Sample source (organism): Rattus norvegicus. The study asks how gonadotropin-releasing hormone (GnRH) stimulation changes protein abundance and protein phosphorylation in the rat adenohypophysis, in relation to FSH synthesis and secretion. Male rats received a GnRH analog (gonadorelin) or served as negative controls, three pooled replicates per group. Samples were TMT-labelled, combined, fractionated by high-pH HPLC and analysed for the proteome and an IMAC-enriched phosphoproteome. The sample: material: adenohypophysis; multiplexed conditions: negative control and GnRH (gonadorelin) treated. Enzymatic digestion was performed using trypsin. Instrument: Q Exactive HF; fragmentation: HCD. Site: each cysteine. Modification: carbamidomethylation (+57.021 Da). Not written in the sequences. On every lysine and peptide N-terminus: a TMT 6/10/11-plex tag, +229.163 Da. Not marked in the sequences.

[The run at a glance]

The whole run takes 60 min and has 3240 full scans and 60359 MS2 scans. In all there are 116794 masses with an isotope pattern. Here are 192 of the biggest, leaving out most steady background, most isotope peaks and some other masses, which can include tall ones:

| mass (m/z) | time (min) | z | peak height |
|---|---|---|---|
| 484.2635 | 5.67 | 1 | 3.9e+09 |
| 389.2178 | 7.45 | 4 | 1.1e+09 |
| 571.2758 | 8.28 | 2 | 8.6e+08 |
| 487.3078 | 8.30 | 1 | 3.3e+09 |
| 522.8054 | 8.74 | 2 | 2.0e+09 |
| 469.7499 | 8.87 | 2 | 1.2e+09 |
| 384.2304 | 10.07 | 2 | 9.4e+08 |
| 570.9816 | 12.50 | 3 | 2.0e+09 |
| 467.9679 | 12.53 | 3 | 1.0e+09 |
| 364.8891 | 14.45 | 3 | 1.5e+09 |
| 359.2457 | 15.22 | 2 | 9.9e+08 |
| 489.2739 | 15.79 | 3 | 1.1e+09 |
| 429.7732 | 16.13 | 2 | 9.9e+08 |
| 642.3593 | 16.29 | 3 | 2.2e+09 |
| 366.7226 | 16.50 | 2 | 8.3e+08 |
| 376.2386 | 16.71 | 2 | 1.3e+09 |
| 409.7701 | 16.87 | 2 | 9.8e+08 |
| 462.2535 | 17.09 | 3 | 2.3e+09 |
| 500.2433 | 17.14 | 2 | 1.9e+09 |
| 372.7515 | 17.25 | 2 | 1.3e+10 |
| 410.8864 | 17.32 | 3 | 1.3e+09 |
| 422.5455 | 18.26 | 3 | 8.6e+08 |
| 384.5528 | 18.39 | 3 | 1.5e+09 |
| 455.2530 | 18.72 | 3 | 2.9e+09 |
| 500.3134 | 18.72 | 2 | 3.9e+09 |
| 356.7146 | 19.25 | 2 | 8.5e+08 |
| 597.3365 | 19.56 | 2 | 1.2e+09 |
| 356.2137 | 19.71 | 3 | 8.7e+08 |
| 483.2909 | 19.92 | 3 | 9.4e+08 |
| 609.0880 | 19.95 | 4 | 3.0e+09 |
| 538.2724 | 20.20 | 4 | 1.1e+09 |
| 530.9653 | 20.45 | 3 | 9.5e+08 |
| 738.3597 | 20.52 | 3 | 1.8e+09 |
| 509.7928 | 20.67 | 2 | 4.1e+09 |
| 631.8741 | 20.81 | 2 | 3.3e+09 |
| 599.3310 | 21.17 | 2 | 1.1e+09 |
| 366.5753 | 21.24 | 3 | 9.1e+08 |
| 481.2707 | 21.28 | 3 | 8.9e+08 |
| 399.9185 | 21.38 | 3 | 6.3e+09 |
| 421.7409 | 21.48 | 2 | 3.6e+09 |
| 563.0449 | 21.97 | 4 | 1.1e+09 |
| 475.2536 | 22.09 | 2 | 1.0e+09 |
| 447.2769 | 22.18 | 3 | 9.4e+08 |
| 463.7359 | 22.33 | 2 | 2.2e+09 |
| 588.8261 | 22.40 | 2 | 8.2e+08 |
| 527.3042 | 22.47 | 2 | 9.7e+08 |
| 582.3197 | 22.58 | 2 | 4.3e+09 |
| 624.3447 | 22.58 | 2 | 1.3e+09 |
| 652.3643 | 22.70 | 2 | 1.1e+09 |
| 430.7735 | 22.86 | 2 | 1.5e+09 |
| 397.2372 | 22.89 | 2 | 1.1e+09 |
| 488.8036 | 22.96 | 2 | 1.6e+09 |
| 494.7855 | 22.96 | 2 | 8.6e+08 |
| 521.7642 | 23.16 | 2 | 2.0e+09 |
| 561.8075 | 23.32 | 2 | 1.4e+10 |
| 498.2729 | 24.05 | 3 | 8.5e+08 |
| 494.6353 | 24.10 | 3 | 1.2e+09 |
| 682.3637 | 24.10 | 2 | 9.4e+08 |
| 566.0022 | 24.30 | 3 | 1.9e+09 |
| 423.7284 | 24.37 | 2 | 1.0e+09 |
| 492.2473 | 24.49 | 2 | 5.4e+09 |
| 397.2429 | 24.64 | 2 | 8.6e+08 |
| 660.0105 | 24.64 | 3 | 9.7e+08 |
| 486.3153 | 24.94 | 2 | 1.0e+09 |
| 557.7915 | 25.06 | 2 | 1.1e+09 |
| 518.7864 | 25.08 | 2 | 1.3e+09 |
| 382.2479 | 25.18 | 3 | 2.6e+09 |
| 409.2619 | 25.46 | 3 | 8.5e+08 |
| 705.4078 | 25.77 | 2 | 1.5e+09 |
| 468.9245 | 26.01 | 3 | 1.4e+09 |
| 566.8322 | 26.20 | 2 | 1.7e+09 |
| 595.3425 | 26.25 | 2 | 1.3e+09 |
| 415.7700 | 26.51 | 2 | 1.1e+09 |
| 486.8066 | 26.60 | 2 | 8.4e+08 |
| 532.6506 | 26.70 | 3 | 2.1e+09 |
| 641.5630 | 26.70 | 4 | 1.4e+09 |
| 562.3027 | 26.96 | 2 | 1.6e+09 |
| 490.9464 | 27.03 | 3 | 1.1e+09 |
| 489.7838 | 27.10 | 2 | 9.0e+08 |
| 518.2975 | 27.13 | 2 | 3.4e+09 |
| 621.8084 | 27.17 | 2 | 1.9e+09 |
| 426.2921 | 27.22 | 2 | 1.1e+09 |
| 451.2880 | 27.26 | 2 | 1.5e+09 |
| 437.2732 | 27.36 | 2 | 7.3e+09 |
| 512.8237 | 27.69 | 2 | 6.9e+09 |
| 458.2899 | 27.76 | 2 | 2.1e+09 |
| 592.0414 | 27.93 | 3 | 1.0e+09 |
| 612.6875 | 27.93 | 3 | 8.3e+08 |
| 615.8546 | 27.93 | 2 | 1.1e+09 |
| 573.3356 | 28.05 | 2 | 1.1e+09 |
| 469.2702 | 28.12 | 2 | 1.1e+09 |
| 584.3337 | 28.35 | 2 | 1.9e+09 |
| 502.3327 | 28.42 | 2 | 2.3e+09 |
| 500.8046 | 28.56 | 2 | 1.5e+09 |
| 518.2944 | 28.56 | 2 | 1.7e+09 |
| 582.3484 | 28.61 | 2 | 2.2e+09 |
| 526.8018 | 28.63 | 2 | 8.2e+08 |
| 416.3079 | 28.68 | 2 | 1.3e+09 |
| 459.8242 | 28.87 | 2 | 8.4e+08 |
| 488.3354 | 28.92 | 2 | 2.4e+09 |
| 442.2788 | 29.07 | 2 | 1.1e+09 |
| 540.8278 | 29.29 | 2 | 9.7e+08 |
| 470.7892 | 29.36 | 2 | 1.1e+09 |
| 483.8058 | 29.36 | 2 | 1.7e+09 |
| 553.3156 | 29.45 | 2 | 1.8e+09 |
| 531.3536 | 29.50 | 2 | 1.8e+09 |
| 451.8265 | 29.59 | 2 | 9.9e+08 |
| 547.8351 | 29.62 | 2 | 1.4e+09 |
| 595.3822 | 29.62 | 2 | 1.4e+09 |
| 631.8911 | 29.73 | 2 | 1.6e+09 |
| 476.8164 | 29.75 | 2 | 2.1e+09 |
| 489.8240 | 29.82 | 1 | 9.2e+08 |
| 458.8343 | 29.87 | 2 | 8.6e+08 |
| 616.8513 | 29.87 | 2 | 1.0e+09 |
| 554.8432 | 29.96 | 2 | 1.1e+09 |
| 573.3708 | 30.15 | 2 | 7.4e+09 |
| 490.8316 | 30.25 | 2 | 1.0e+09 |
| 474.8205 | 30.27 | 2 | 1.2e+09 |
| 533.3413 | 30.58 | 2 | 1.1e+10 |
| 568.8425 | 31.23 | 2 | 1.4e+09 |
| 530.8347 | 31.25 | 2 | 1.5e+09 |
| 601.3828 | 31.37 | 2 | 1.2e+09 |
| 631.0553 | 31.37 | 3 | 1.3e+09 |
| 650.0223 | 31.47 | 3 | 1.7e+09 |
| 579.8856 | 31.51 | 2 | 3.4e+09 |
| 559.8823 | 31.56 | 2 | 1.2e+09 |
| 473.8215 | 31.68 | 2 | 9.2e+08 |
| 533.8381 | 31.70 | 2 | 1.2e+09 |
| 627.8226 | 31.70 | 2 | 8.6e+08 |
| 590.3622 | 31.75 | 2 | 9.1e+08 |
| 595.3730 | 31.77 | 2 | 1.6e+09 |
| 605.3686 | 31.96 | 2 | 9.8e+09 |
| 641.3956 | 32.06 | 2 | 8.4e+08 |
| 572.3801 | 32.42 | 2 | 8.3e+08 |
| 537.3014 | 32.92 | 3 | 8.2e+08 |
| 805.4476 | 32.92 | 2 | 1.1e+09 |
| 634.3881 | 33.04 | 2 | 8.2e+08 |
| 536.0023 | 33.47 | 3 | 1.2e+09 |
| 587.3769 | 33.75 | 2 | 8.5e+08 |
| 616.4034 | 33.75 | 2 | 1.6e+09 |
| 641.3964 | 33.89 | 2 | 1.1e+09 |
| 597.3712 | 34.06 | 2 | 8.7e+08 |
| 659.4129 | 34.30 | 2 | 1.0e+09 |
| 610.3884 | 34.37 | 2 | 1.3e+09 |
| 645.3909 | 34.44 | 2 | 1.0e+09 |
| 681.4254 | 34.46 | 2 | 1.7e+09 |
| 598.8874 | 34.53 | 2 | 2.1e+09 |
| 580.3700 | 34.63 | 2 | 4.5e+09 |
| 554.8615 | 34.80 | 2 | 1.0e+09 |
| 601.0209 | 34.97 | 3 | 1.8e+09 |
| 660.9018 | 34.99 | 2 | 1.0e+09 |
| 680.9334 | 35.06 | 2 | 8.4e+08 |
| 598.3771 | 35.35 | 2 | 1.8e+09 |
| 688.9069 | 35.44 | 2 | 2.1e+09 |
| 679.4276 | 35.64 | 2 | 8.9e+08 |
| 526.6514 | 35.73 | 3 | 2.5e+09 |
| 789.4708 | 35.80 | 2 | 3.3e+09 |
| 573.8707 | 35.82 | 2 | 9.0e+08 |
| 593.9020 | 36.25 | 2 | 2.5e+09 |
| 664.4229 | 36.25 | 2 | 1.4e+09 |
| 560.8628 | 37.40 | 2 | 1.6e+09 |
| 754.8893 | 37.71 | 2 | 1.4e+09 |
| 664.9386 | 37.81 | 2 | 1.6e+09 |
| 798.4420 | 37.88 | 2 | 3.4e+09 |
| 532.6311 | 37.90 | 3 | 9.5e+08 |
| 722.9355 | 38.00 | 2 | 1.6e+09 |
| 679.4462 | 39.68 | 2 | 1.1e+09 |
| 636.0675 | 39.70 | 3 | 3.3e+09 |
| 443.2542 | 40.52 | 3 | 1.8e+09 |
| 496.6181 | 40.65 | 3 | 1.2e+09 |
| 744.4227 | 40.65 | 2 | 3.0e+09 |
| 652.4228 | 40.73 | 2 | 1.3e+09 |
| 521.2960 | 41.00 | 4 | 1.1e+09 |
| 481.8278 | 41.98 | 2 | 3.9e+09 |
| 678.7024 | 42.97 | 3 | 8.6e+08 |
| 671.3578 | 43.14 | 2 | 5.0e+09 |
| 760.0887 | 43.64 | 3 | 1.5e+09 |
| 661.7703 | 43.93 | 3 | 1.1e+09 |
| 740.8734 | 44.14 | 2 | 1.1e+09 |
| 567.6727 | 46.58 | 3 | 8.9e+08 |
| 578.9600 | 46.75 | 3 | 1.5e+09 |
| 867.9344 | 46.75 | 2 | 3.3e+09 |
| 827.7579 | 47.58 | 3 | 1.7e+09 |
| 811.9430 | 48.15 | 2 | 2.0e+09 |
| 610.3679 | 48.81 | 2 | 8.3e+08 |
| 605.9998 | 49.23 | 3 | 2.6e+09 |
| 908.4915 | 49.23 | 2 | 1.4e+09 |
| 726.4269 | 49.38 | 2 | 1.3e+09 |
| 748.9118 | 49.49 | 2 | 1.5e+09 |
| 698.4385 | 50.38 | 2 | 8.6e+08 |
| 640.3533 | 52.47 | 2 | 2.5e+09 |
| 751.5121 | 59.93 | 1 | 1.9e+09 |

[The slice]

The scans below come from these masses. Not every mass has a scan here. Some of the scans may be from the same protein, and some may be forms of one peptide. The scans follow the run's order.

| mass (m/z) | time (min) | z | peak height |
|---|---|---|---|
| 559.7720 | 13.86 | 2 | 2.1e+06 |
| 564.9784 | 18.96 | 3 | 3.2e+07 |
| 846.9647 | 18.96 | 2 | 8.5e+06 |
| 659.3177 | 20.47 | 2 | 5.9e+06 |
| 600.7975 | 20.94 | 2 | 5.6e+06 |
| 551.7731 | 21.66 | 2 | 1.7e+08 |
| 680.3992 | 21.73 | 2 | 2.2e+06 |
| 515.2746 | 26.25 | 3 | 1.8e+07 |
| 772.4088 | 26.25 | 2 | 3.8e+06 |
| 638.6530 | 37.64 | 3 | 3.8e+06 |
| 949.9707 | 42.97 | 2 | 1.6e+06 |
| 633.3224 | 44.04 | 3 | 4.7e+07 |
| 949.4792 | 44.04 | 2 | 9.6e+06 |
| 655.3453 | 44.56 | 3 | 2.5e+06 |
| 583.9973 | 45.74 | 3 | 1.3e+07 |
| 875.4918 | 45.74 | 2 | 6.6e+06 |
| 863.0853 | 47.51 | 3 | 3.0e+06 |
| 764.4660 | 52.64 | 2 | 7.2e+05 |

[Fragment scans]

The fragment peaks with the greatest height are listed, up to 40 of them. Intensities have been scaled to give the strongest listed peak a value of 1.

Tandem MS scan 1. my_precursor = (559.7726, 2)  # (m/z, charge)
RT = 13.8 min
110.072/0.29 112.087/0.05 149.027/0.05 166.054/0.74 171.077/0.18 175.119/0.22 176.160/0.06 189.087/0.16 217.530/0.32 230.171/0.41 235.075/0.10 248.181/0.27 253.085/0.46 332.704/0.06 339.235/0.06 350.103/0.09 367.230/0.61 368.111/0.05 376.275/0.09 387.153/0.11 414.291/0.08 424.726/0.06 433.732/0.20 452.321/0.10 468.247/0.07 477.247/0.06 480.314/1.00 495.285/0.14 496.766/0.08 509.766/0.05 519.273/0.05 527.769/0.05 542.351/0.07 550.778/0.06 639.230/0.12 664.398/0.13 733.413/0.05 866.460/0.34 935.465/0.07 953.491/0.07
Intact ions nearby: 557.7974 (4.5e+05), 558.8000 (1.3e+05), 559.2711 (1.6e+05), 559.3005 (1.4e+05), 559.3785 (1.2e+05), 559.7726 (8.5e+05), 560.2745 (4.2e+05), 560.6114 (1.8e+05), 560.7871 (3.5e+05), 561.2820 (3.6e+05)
Top hit: HLPSSDSM[Oxidation]
Confidence: high
Alternative assignments: none
Protein: Signal recognition particle subunit SRP72 (Srp72, A0A8I5ZUX3)
Fragment matches: Imm-H 110.072, y_1 166.054, y_2-CH4SO 189.087, cleaved tag 230.171, y_2-H2O 235.075, y_2 253.085, b_4++ 332.704, a_1 339.235, y_3-H2O 350.103, b_1 367.230, y_3 368.111, internal PSSD 387.153, b_6-H2O++ 424.726, b_6++ 433.732, a_2 452.321, b_7-H2O++ 468.247, b_7++ 477.247, b_2 480.314, precursor-CH4SO++ 527.769, y_6 639.230, b_4 664.398, b_6 866.460, b_7 953.491

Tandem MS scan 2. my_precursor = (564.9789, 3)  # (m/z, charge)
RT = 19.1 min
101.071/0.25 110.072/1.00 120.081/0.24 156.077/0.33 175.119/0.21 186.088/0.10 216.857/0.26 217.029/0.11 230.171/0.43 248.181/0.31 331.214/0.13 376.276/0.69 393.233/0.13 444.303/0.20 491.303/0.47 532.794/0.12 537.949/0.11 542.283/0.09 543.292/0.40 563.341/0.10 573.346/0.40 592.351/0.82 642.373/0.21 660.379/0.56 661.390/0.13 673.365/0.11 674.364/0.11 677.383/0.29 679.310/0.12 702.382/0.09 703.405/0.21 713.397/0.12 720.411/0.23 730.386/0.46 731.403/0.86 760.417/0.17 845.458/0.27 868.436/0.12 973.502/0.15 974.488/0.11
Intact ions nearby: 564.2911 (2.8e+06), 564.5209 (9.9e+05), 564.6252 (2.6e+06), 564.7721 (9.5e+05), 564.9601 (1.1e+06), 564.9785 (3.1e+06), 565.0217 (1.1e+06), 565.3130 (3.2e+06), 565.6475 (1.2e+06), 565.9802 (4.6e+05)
Top hit: TIESANQQTDK
Confidence: high
Alternative assignments: none
Protein: Signal recognition particle subunit SRP72 (Srp72, A0A8I5ZUX3)
Fragment matches: Imm-Q 101.071, internal AN 186.088, cleaved tag 230.171, b_1 331.214, y_1 376.276, b_2 444.303, y_2 491.303, b_3 573.346, y_3 592.351, b_4-H2O 642.373, b_4 660.379, b_5-H2O 713.397, y_4 720.411, b_6 845.458

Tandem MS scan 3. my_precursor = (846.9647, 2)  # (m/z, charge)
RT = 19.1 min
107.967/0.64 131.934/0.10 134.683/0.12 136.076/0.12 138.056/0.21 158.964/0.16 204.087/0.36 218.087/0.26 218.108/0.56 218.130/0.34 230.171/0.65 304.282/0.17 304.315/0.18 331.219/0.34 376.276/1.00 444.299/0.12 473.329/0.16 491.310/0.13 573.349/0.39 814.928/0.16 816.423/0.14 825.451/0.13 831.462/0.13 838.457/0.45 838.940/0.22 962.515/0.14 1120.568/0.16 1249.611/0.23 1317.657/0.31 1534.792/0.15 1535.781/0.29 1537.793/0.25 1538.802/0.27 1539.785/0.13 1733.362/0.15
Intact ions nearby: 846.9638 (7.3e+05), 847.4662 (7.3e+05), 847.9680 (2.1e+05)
The same neutral mass as scan 2, at another charge and at about the same time. The peaks in common include that scan's b_1, b_2, b_3, y_1 and y_2.
Top hit: TIESANQQTDK
Confidence: high
Alternative assignments: none
Protein: Signal recognition particle subunit SRP72 (Srp72, A0A8I5ZUX3)
Fragment matches: cleaved tag 230.171, b_1 331.219, y_1 376.276, b_2 444.299, y_2 491.310, b_3 573.349, precursor-NH3++ 838.457, y_6 962.515, y_8 1120.568, y_9 1249.611, b_10 1317.657

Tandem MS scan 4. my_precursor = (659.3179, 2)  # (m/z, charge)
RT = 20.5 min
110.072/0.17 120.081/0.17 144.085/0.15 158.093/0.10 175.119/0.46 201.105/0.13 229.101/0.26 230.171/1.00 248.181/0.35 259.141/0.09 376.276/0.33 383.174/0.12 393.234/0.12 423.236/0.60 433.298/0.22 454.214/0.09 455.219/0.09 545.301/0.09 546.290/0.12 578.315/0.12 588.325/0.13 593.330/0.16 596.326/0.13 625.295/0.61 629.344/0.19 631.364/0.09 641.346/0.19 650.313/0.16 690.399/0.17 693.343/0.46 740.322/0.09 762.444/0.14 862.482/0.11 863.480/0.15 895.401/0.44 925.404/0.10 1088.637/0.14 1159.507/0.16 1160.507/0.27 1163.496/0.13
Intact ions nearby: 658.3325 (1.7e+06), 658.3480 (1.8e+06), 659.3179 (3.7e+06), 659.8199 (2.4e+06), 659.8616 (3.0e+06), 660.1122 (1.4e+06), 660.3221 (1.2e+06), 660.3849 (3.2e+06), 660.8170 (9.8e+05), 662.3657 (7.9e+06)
Top hit: YGQN[Deamidated]SDFTR
Confidence: high
Alternative assignments: none
Protein: Signal recognition particle subunit SRP72 (Srp72, A0A8I5ZUX3)
Fragment matches: Imm-F 120.081, y_1-NH3 158.093, y_1 175.119, cleaved tag 230.171, y_2-NH3 259.141, b_1 393.234, y_3 423.236, b_3 578.315, y_5 625.295, precursor-H2O++ 650.313, b_4 693.343, y_6 740.322, b_6 895.401, y_8 925.404

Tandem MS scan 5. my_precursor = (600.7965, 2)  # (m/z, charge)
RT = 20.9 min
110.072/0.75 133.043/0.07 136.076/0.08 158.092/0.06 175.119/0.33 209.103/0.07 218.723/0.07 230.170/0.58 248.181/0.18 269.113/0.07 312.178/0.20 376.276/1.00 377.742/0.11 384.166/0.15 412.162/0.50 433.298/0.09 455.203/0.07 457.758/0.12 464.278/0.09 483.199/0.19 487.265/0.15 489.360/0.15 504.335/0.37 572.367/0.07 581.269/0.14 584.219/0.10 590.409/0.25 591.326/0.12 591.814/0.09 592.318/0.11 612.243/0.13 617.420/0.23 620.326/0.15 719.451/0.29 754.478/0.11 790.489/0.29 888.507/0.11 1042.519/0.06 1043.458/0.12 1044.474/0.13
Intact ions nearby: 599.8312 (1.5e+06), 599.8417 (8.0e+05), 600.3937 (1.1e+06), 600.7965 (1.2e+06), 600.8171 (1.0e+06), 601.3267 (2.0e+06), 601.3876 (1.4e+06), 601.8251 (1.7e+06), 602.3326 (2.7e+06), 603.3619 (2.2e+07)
Top hit: FQDYNER
Confidence: fairly high
Alternative assignments: none
Protein: Cullin-9 (Cul9, A0A0G2K652)
Fragment matches: Imm-Y 136.076, y_1-NH3 158.092, y_1 175.119, cleaved tag 230.170, y_4 581.269, a_3 592.318, b_3 620.326

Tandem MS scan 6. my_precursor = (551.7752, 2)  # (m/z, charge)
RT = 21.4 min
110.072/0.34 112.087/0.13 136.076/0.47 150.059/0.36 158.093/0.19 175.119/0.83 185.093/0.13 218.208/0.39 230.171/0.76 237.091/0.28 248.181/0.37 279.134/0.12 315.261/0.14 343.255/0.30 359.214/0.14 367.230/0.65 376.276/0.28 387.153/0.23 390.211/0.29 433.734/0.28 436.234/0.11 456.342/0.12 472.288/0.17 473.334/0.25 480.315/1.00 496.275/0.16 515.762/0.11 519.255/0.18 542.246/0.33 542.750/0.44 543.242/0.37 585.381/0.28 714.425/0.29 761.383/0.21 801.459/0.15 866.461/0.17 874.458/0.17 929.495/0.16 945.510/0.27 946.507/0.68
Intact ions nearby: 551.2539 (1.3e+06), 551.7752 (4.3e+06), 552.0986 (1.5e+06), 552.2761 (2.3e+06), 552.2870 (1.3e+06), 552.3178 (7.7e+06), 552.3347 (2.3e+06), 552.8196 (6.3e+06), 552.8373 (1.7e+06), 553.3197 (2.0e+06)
Against scan 1, the neutral mass is about 15.99 Da lighter. Recurring here: scan 1's b_1, b_2, b_6 and b_6++. Shifted by that mass: that scan's y_1 to 150.059, y_2 to 237.091.
Top hit: HLPSSDSM
Confidence: fairly high
Alternative assignments: none
Protein: Signal recognition particle subunit SRP72 (Srp72, A0A8I5ZUX3)
Fragment matches: Imm-H 110.072, y_1 150.059, cleaved tag 230.171, y_2 237.091, b_1 367.230, internal PSSD 387.153, b_6++ 433.734, b_2 480.315, b_6 866.461

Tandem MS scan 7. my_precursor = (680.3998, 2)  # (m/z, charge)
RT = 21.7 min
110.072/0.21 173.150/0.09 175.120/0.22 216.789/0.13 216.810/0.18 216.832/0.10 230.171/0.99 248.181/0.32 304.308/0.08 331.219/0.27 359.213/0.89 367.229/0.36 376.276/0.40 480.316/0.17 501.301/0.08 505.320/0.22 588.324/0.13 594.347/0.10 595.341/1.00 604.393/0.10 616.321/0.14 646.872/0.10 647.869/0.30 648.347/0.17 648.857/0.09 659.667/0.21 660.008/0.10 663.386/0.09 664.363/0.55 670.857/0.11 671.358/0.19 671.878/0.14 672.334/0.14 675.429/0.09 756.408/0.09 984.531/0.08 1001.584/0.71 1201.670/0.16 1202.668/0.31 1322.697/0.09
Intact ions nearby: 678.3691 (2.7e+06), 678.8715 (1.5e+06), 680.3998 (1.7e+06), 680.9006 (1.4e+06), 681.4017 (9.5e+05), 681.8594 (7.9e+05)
Top hit: EPASAAVEK
Confidence: high
Alternative assignments: none
Protein: Cullin-9 (Cul9, A0A0G2K652)
Fragment matches: cleaved tag 230.171, a_1 331.219, b_1 359.213, y_1 376.276, y_8++ 501.301, y_2 505.320, y_3 604.393, precursor-NH3++ 671.878, y_4 675.429, b_6 756.408, b_8 984.531, y_8 1001.584

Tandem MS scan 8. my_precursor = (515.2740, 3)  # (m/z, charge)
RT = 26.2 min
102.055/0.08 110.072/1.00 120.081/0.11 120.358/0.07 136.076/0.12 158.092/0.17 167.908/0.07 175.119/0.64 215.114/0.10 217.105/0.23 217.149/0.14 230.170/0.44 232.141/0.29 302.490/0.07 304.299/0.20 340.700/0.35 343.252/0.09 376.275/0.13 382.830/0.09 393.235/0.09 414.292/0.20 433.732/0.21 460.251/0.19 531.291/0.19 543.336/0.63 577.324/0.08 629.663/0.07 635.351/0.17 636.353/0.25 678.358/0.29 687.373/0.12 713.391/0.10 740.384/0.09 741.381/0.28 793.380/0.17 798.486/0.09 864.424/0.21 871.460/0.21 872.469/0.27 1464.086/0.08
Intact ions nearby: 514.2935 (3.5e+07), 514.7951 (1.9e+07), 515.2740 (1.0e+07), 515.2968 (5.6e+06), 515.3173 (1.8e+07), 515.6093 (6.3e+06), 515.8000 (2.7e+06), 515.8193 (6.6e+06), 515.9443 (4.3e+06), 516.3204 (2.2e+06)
Top hit: AIEHADFAGVER
Confidence: high
Alternative assignments: none
Protein: T-complex protein 1 subunit beta (Cct2, Q5XIM9)
Fragment matches: Imm-E 102.055, Imm-H 110.072, Imm-F 120.081, y_1-NH3 158.092, y_1 175.119, cleaved tag 230.170, b_4++ 340.700, b_2 414.292, b_6++ 433.732, y_4 460.251, y_5 531.291, b_3 543.336, y_6 678.358, y_7 793.380, y_8 864.424

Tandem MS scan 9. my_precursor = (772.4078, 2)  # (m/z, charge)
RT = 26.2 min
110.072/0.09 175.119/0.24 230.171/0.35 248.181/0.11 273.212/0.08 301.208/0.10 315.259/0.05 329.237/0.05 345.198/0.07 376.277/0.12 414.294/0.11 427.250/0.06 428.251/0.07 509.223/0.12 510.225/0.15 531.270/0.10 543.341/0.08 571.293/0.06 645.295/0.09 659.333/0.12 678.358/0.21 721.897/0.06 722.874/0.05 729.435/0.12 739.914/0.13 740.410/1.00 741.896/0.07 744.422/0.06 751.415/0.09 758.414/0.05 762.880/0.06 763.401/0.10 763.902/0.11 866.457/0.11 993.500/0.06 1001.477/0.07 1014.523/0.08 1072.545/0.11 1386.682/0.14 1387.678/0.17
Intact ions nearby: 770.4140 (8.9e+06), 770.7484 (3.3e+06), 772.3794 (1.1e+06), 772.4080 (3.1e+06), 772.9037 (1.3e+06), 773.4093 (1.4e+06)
Same neutral mass as scan 8, at another charge and at about the same time. Shared peaks include that scan's b_2, b_3, y_1 and y_6.
Top hit: AIEHADFAGVER
Confidence: high
Alternative assignments: none
Protein: T-complex protein 1 subunit beta (Cct2, Q5XIM9)
Fragment matches: Imm-H 110.072, y_1 175.119, cleaved tag 230.171, a_1 273.212, b_1 301.208, b_2 414.294, b_3 543.341, b_9++ 571.293, y_6 678.358, precursor-H2O++ 763.401, precursor-NH3++ 763.902, b_6 866.457, y_9 1001.477

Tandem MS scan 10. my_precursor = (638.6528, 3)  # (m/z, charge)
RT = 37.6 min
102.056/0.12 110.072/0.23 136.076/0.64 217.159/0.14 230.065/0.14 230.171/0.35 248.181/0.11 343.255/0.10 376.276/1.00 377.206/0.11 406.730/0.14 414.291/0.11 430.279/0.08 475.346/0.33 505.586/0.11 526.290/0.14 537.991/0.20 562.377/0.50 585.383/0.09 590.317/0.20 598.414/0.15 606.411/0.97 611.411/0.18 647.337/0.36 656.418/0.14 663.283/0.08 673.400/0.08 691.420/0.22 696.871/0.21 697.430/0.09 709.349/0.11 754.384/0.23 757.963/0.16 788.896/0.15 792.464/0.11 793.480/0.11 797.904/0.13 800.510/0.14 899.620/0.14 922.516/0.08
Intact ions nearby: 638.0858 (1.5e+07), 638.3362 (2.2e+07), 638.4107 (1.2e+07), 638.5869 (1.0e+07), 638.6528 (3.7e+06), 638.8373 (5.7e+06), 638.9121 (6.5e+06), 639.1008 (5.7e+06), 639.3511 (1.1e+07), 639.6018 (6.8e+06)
Top hit: ALLAM[Oxidation]YTNQAEQCR
Confidence: low
Alternative assignments: none
Protein: Signal recognition particle subunit SRP72 (Srp72, A0A8I5ZUX3), if the peptide is right
Fragment matches: Imm-E 102.056, Imm-Y 136.076, cleaved tag 230.171, b_2 414.291, b_4 598.414, y_5 663.283
Another precursor seems to contribute: LLEAHEEQNVDSYTESVK (4+), giving y_1 376.276, y_2 475.346, y_3 562.377, b_3 585.383, b_4 656.418, y_4 691.420, y_5 792.464, b_5 793.480, b_6 922.516

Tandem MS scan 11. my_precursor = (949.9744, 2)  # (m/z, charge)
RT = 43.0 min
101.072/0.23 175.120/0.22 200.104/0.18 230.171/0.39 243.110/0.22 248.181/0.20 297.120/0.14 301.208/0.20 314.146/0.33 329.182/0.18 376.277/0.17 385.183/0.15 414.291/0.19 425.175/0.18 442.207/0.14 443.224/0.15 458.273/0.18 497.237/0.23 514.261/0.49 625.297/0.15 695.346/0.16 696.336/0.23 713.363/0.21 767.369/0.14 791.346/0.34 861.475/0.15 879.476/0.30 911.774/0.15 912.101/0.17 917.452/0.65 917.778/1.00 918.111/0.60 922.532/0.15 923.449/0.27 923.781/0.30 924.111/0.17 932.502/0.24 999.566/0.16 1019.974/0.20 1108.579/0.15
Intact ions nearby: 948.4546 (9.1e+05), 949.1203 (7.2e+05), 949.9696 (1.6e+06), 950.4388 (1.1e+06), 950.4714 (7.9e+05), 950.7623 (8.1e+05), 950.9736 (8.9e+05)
Top hit: no confident match

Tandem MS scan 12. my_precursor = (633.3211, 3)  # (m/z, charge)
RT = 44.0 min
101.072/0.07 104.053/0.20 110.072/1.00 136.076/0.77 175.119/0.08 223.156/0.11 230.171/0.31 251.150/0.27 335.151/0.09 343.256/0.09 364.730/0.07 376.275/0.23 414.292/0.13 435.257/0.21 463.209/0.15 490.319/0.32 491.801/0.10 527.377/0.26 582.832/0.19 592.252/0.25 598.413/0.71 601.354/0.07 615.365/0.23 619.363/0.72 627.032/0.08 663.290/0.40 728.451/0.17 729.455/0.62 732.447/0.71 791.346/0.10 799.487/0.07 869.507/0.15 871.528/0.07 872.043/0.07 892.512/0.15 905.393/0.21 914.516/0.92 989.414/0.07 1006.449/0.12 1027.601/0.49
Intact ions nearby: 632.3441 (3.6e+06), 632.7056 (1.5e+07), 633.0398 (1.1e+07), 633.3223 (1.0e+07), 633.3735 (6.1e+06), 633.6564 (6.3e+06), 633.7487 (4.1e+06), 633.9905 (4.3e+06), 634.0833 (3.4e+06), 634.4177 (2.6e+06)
Top hit: ALLAMYTNQAEQCR
Confidence: high
Alternative assignments: none
Protein: Signal recognition particle subunit SRP72 (Srp72, A0A8I5ZUX3)
Fragment matches: Imm-Q 101.072, Imm-M 104.053, Imm-Y 136.076, y_1 175.119, cleaved tag 230.171, y_2 335.151, b_2 414.292, y_3 463.209, b_3 527.377, y_4 592.252, b_4 598.413, y_5 663.290, b_5 729.455, y_6 791.346, b_6 892.512, y_7 905.393, y_8-NH3 989.414, y_8 1006.449
Another precursor seems to contribute: LGSQLADLHLENK (3+), giving y_1 376.275, y_2 490.319, b_4 615.365, y_3 619.363, b_5 728.451, y_4 732.447, b_6 799.487, y_5 869.507, b_7 914.516, b_8 1027.601

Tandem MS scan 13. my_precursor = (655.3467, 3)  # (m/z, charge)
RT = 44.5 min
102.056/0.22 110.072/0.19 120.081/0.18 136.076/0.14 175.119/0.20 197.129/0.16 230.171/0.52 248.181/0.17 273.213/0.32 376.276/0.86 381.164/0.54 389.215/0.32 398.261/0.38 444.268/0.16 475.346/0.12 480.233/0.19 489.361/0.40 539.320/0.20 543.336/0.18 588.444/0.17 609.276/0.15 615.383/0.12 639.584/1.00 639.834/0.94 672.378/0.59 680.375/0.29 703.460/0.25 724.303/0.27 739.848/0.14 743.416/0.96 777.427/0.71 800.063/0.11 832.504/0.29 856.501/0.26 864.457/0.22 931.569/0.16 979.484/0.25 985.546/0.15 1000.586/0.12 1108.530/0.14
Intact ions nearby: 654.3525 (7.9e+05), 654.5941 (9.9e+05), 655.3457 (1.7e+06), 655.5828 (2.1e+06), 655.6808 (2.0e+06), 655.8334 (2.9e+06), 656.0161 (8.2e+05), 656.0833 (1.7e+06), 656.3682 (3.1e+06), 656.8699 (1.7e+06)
Top hit: VDVEALEN[Deamidated]SPGATYIR
Confidence: high
Alternative assignments: none
Protein: Signal recognition particle subunit SRP72 (Srp72, A0A8I5ZUX3)
Fragment matches: Imm-E 102.056, Imm-Y 136.076, y_1 175.119, cleaved tag 230.171, y_7++ 389.215, b_2 444.268, b_3 543.336, b_4 672.378, y_6 680.375, b_5 743.416, y_7 777.427, b_6 856.501, y_8 864.457, y_9 979.484, b_7 985.546, y_10 1108.530

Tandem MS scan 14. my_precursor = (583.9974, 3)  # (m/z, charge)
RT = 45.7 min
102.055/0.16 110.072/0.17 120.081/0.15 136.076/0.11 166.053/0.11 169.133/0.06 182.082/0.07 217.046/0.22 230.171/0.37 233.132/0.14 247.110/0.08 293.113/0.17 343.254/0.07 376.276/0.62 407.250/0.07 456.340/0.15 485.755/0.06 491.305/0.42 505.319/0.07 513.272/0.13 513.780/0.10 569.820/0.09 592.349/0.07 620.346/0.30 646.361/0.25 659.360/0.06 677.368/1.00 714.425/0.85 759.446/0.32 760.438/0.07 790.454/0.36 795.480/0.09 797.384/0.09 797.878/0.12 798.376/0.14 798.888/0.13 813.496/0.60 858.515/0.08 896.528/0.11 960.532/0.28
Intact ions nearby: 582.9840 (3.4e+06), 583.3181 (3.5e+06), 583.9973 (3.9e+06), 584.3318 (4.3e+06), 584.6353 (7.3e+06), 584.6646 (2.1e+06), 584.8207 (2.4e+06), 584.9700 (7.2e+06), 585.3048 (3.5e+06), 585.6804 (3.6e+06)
Top hit: LIEEVM[Oxidation]IGEDK
Confidence: high
Alternative assignments: none
Protein: T-complex protein 1 subunit beta (Cct2, Q5XIM9)
Fragment matches: Imm-E 102.055, cleaved tag 230.171, internal VM[Oxidation] 247.110, b_1 343.254, y_1 376.276, b_2 456.340, y_2 491.305, y_3 620.346, y_4-H2O 659.360, y_4 677.368, b_4 714.425, y_5 790.454, b_5-H2O 795.480, b_5 813.496, b_6-CH4SO 896.528, b_6 960.532

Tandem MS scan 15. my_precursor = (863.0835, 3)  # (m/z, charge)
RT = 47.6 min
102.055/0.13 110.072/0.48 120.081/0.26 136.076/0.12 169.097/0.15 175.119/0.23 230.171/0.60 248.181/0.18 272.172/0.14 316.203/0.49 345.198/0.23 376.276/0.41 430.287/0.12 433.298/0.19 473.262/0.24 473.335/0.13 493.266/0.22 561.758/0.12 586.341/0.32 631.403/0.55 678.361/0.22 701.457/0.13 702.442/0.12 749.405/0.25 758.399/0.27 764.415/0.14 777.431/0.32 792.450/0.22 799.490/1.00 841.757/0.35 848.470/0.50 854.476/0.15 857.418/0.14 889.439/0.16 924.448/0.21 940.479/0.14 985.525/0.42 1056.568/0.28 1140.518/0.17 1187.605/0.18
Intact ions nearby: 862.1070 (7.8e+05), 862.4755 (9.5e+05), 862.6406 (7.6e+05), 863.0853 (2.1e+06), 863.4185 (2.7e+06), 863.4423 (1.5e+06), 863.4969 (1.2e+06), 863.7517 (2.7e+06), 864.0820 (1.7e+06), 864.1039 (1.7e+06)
Top hit: TVYGGGCSEM[Oxidation]LMAHAVTMLASR
Confidence: fairly high
Alternative assignments: none
Protein: T-complex protein 1 subunit beta (Cct2, Q5XIM9)
Fragment matches: Imm-E 102.055, Imm-H 110.072, Imm-Y 136.076, y_1 175.119, cleaved tag 230.171, b_2 430.287, y_9++ 493.266, y_6 678.361, b_6 764.415, y_7 777.431, precursor-CH4SO+++ 841.757, y_8 848.470, b_7 924.448, y_9 985.525, y_10 1056.568, b_9 1140.518, y_11 1187.605

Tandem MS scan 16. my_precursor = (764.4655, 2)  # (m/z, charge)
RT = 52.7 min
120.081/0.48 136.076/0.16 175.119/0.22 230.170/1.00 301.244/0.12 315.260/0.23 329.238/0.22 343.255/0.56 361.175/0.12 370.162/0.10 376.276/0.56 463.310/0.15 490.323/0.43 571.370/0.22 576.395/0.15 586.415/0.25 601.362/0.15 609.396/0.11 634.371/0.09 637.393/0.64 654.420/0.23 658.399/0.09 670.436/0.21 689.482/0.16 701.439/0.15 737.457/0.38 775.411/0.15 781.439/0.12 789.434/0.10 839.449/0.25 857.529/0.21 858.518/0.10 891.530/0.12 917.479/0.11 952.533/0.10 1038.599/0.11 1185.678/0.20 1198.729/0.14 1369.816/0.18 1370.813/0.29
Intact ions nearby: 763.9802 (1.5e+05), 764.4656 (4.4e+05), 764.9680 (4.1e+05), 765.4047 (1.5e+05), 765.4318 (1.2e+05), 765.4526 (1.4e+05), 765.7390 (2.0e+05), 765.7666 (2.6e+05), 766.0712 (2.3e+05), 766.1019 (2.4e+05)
Top hit: IFFSDILSK
Confidence: high
Alternative assignments: none
Protein: Ubiquitin-protein ligase E3B (Ube3b, A6J202)
Fragment matches: Imm-F 120.081, cleaved tag 230.170, a_1 315.260, b_1 343.255, y_1 376.276, y_2 463.310, b_2 490.323, y_3 576.395, a_3 609.396, b_3 637.393, y_4 689.482, b_5 839.449, y_6 891.530, b_6 952.533, y_7 1038.599, y_8 1185.678

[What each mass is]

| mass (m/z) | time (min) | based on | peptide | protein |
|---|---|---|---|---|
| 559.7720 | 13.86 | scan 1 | HLPSSDSM[Oxidation] | Srp72 |
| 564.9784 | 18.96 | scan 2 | TIESANQQTDK | Srp72 |
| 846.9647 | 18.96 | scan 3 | TIESANQQTDK | Srp72 |
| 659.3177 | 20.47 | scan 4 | YGQN[Deamidated]SDFTR | Srp72 |
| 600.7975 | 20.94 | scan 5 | FQDYNER | Cul9 |
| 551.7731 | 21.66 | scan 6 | HLPSSDSM | Srp72 |
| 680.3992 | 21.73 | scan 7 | EPASAAVEK | Cul9 |
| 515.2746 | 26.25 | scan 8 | AIEHADFAGVER | Cct2 |
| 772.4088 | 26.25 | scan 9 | AIEHADFAGVER | Cct2 |
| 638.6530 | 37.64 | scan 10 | ALLAM[Oxidation]YTNQAEQCR (uncertain) | Srp72, if the peptide is right |
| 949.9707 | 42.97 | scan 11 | not assigned | - |
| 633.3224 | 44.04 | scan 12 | ALLAMYTNQAEQCR | Srp72 |
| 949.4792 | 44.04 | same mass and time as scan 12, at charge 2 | ALLAMYTNQAEQCR | Srp72 |
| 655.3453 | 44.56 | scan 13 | VDVEALEN[Deamidated]SPGATYIR | Srp72 |
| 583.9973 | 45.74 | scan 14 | LIEEVM[Oxidation]IGEDK | Cct2 |
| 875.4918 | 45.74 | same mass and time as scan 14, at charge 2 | LIEEVM[Oxidation]IGEDK | Cct2 |
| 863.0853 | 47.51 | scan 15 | TVYGGGCSEM[Oxidation]LMAHAVTMLASR | Cct2 |
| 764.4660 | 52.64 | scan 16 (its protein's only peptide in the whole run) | IFFSDILSK | Ube3b (rests on one peptide) |

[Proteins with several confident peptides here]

- Scans 1, 2, 3, 4, 6, 12 and 13: 5 peptides of Signal recognition particle subunit SRP72 (Srp72, A0A8I5ZUX3). These scans cover residues 21-29, 100-110, 342-355, 536-543 and 547-562 of its 702 residues. Scan 10 may belong here too.
- Scans 5 and 7: 2 peptides of Cullin-9 (Cul9, A0A0G2K652). These scans cover residues 445-453 and 2314-2320 of its 2541 residues.
- Scans 8, 9, 14 and 15: 3 peptides of T-complex protein 1 subunit beta (Cct2, Q5XIM9). These scans cover residues 311-322, 348-358 and 406-427 of its 535 residues.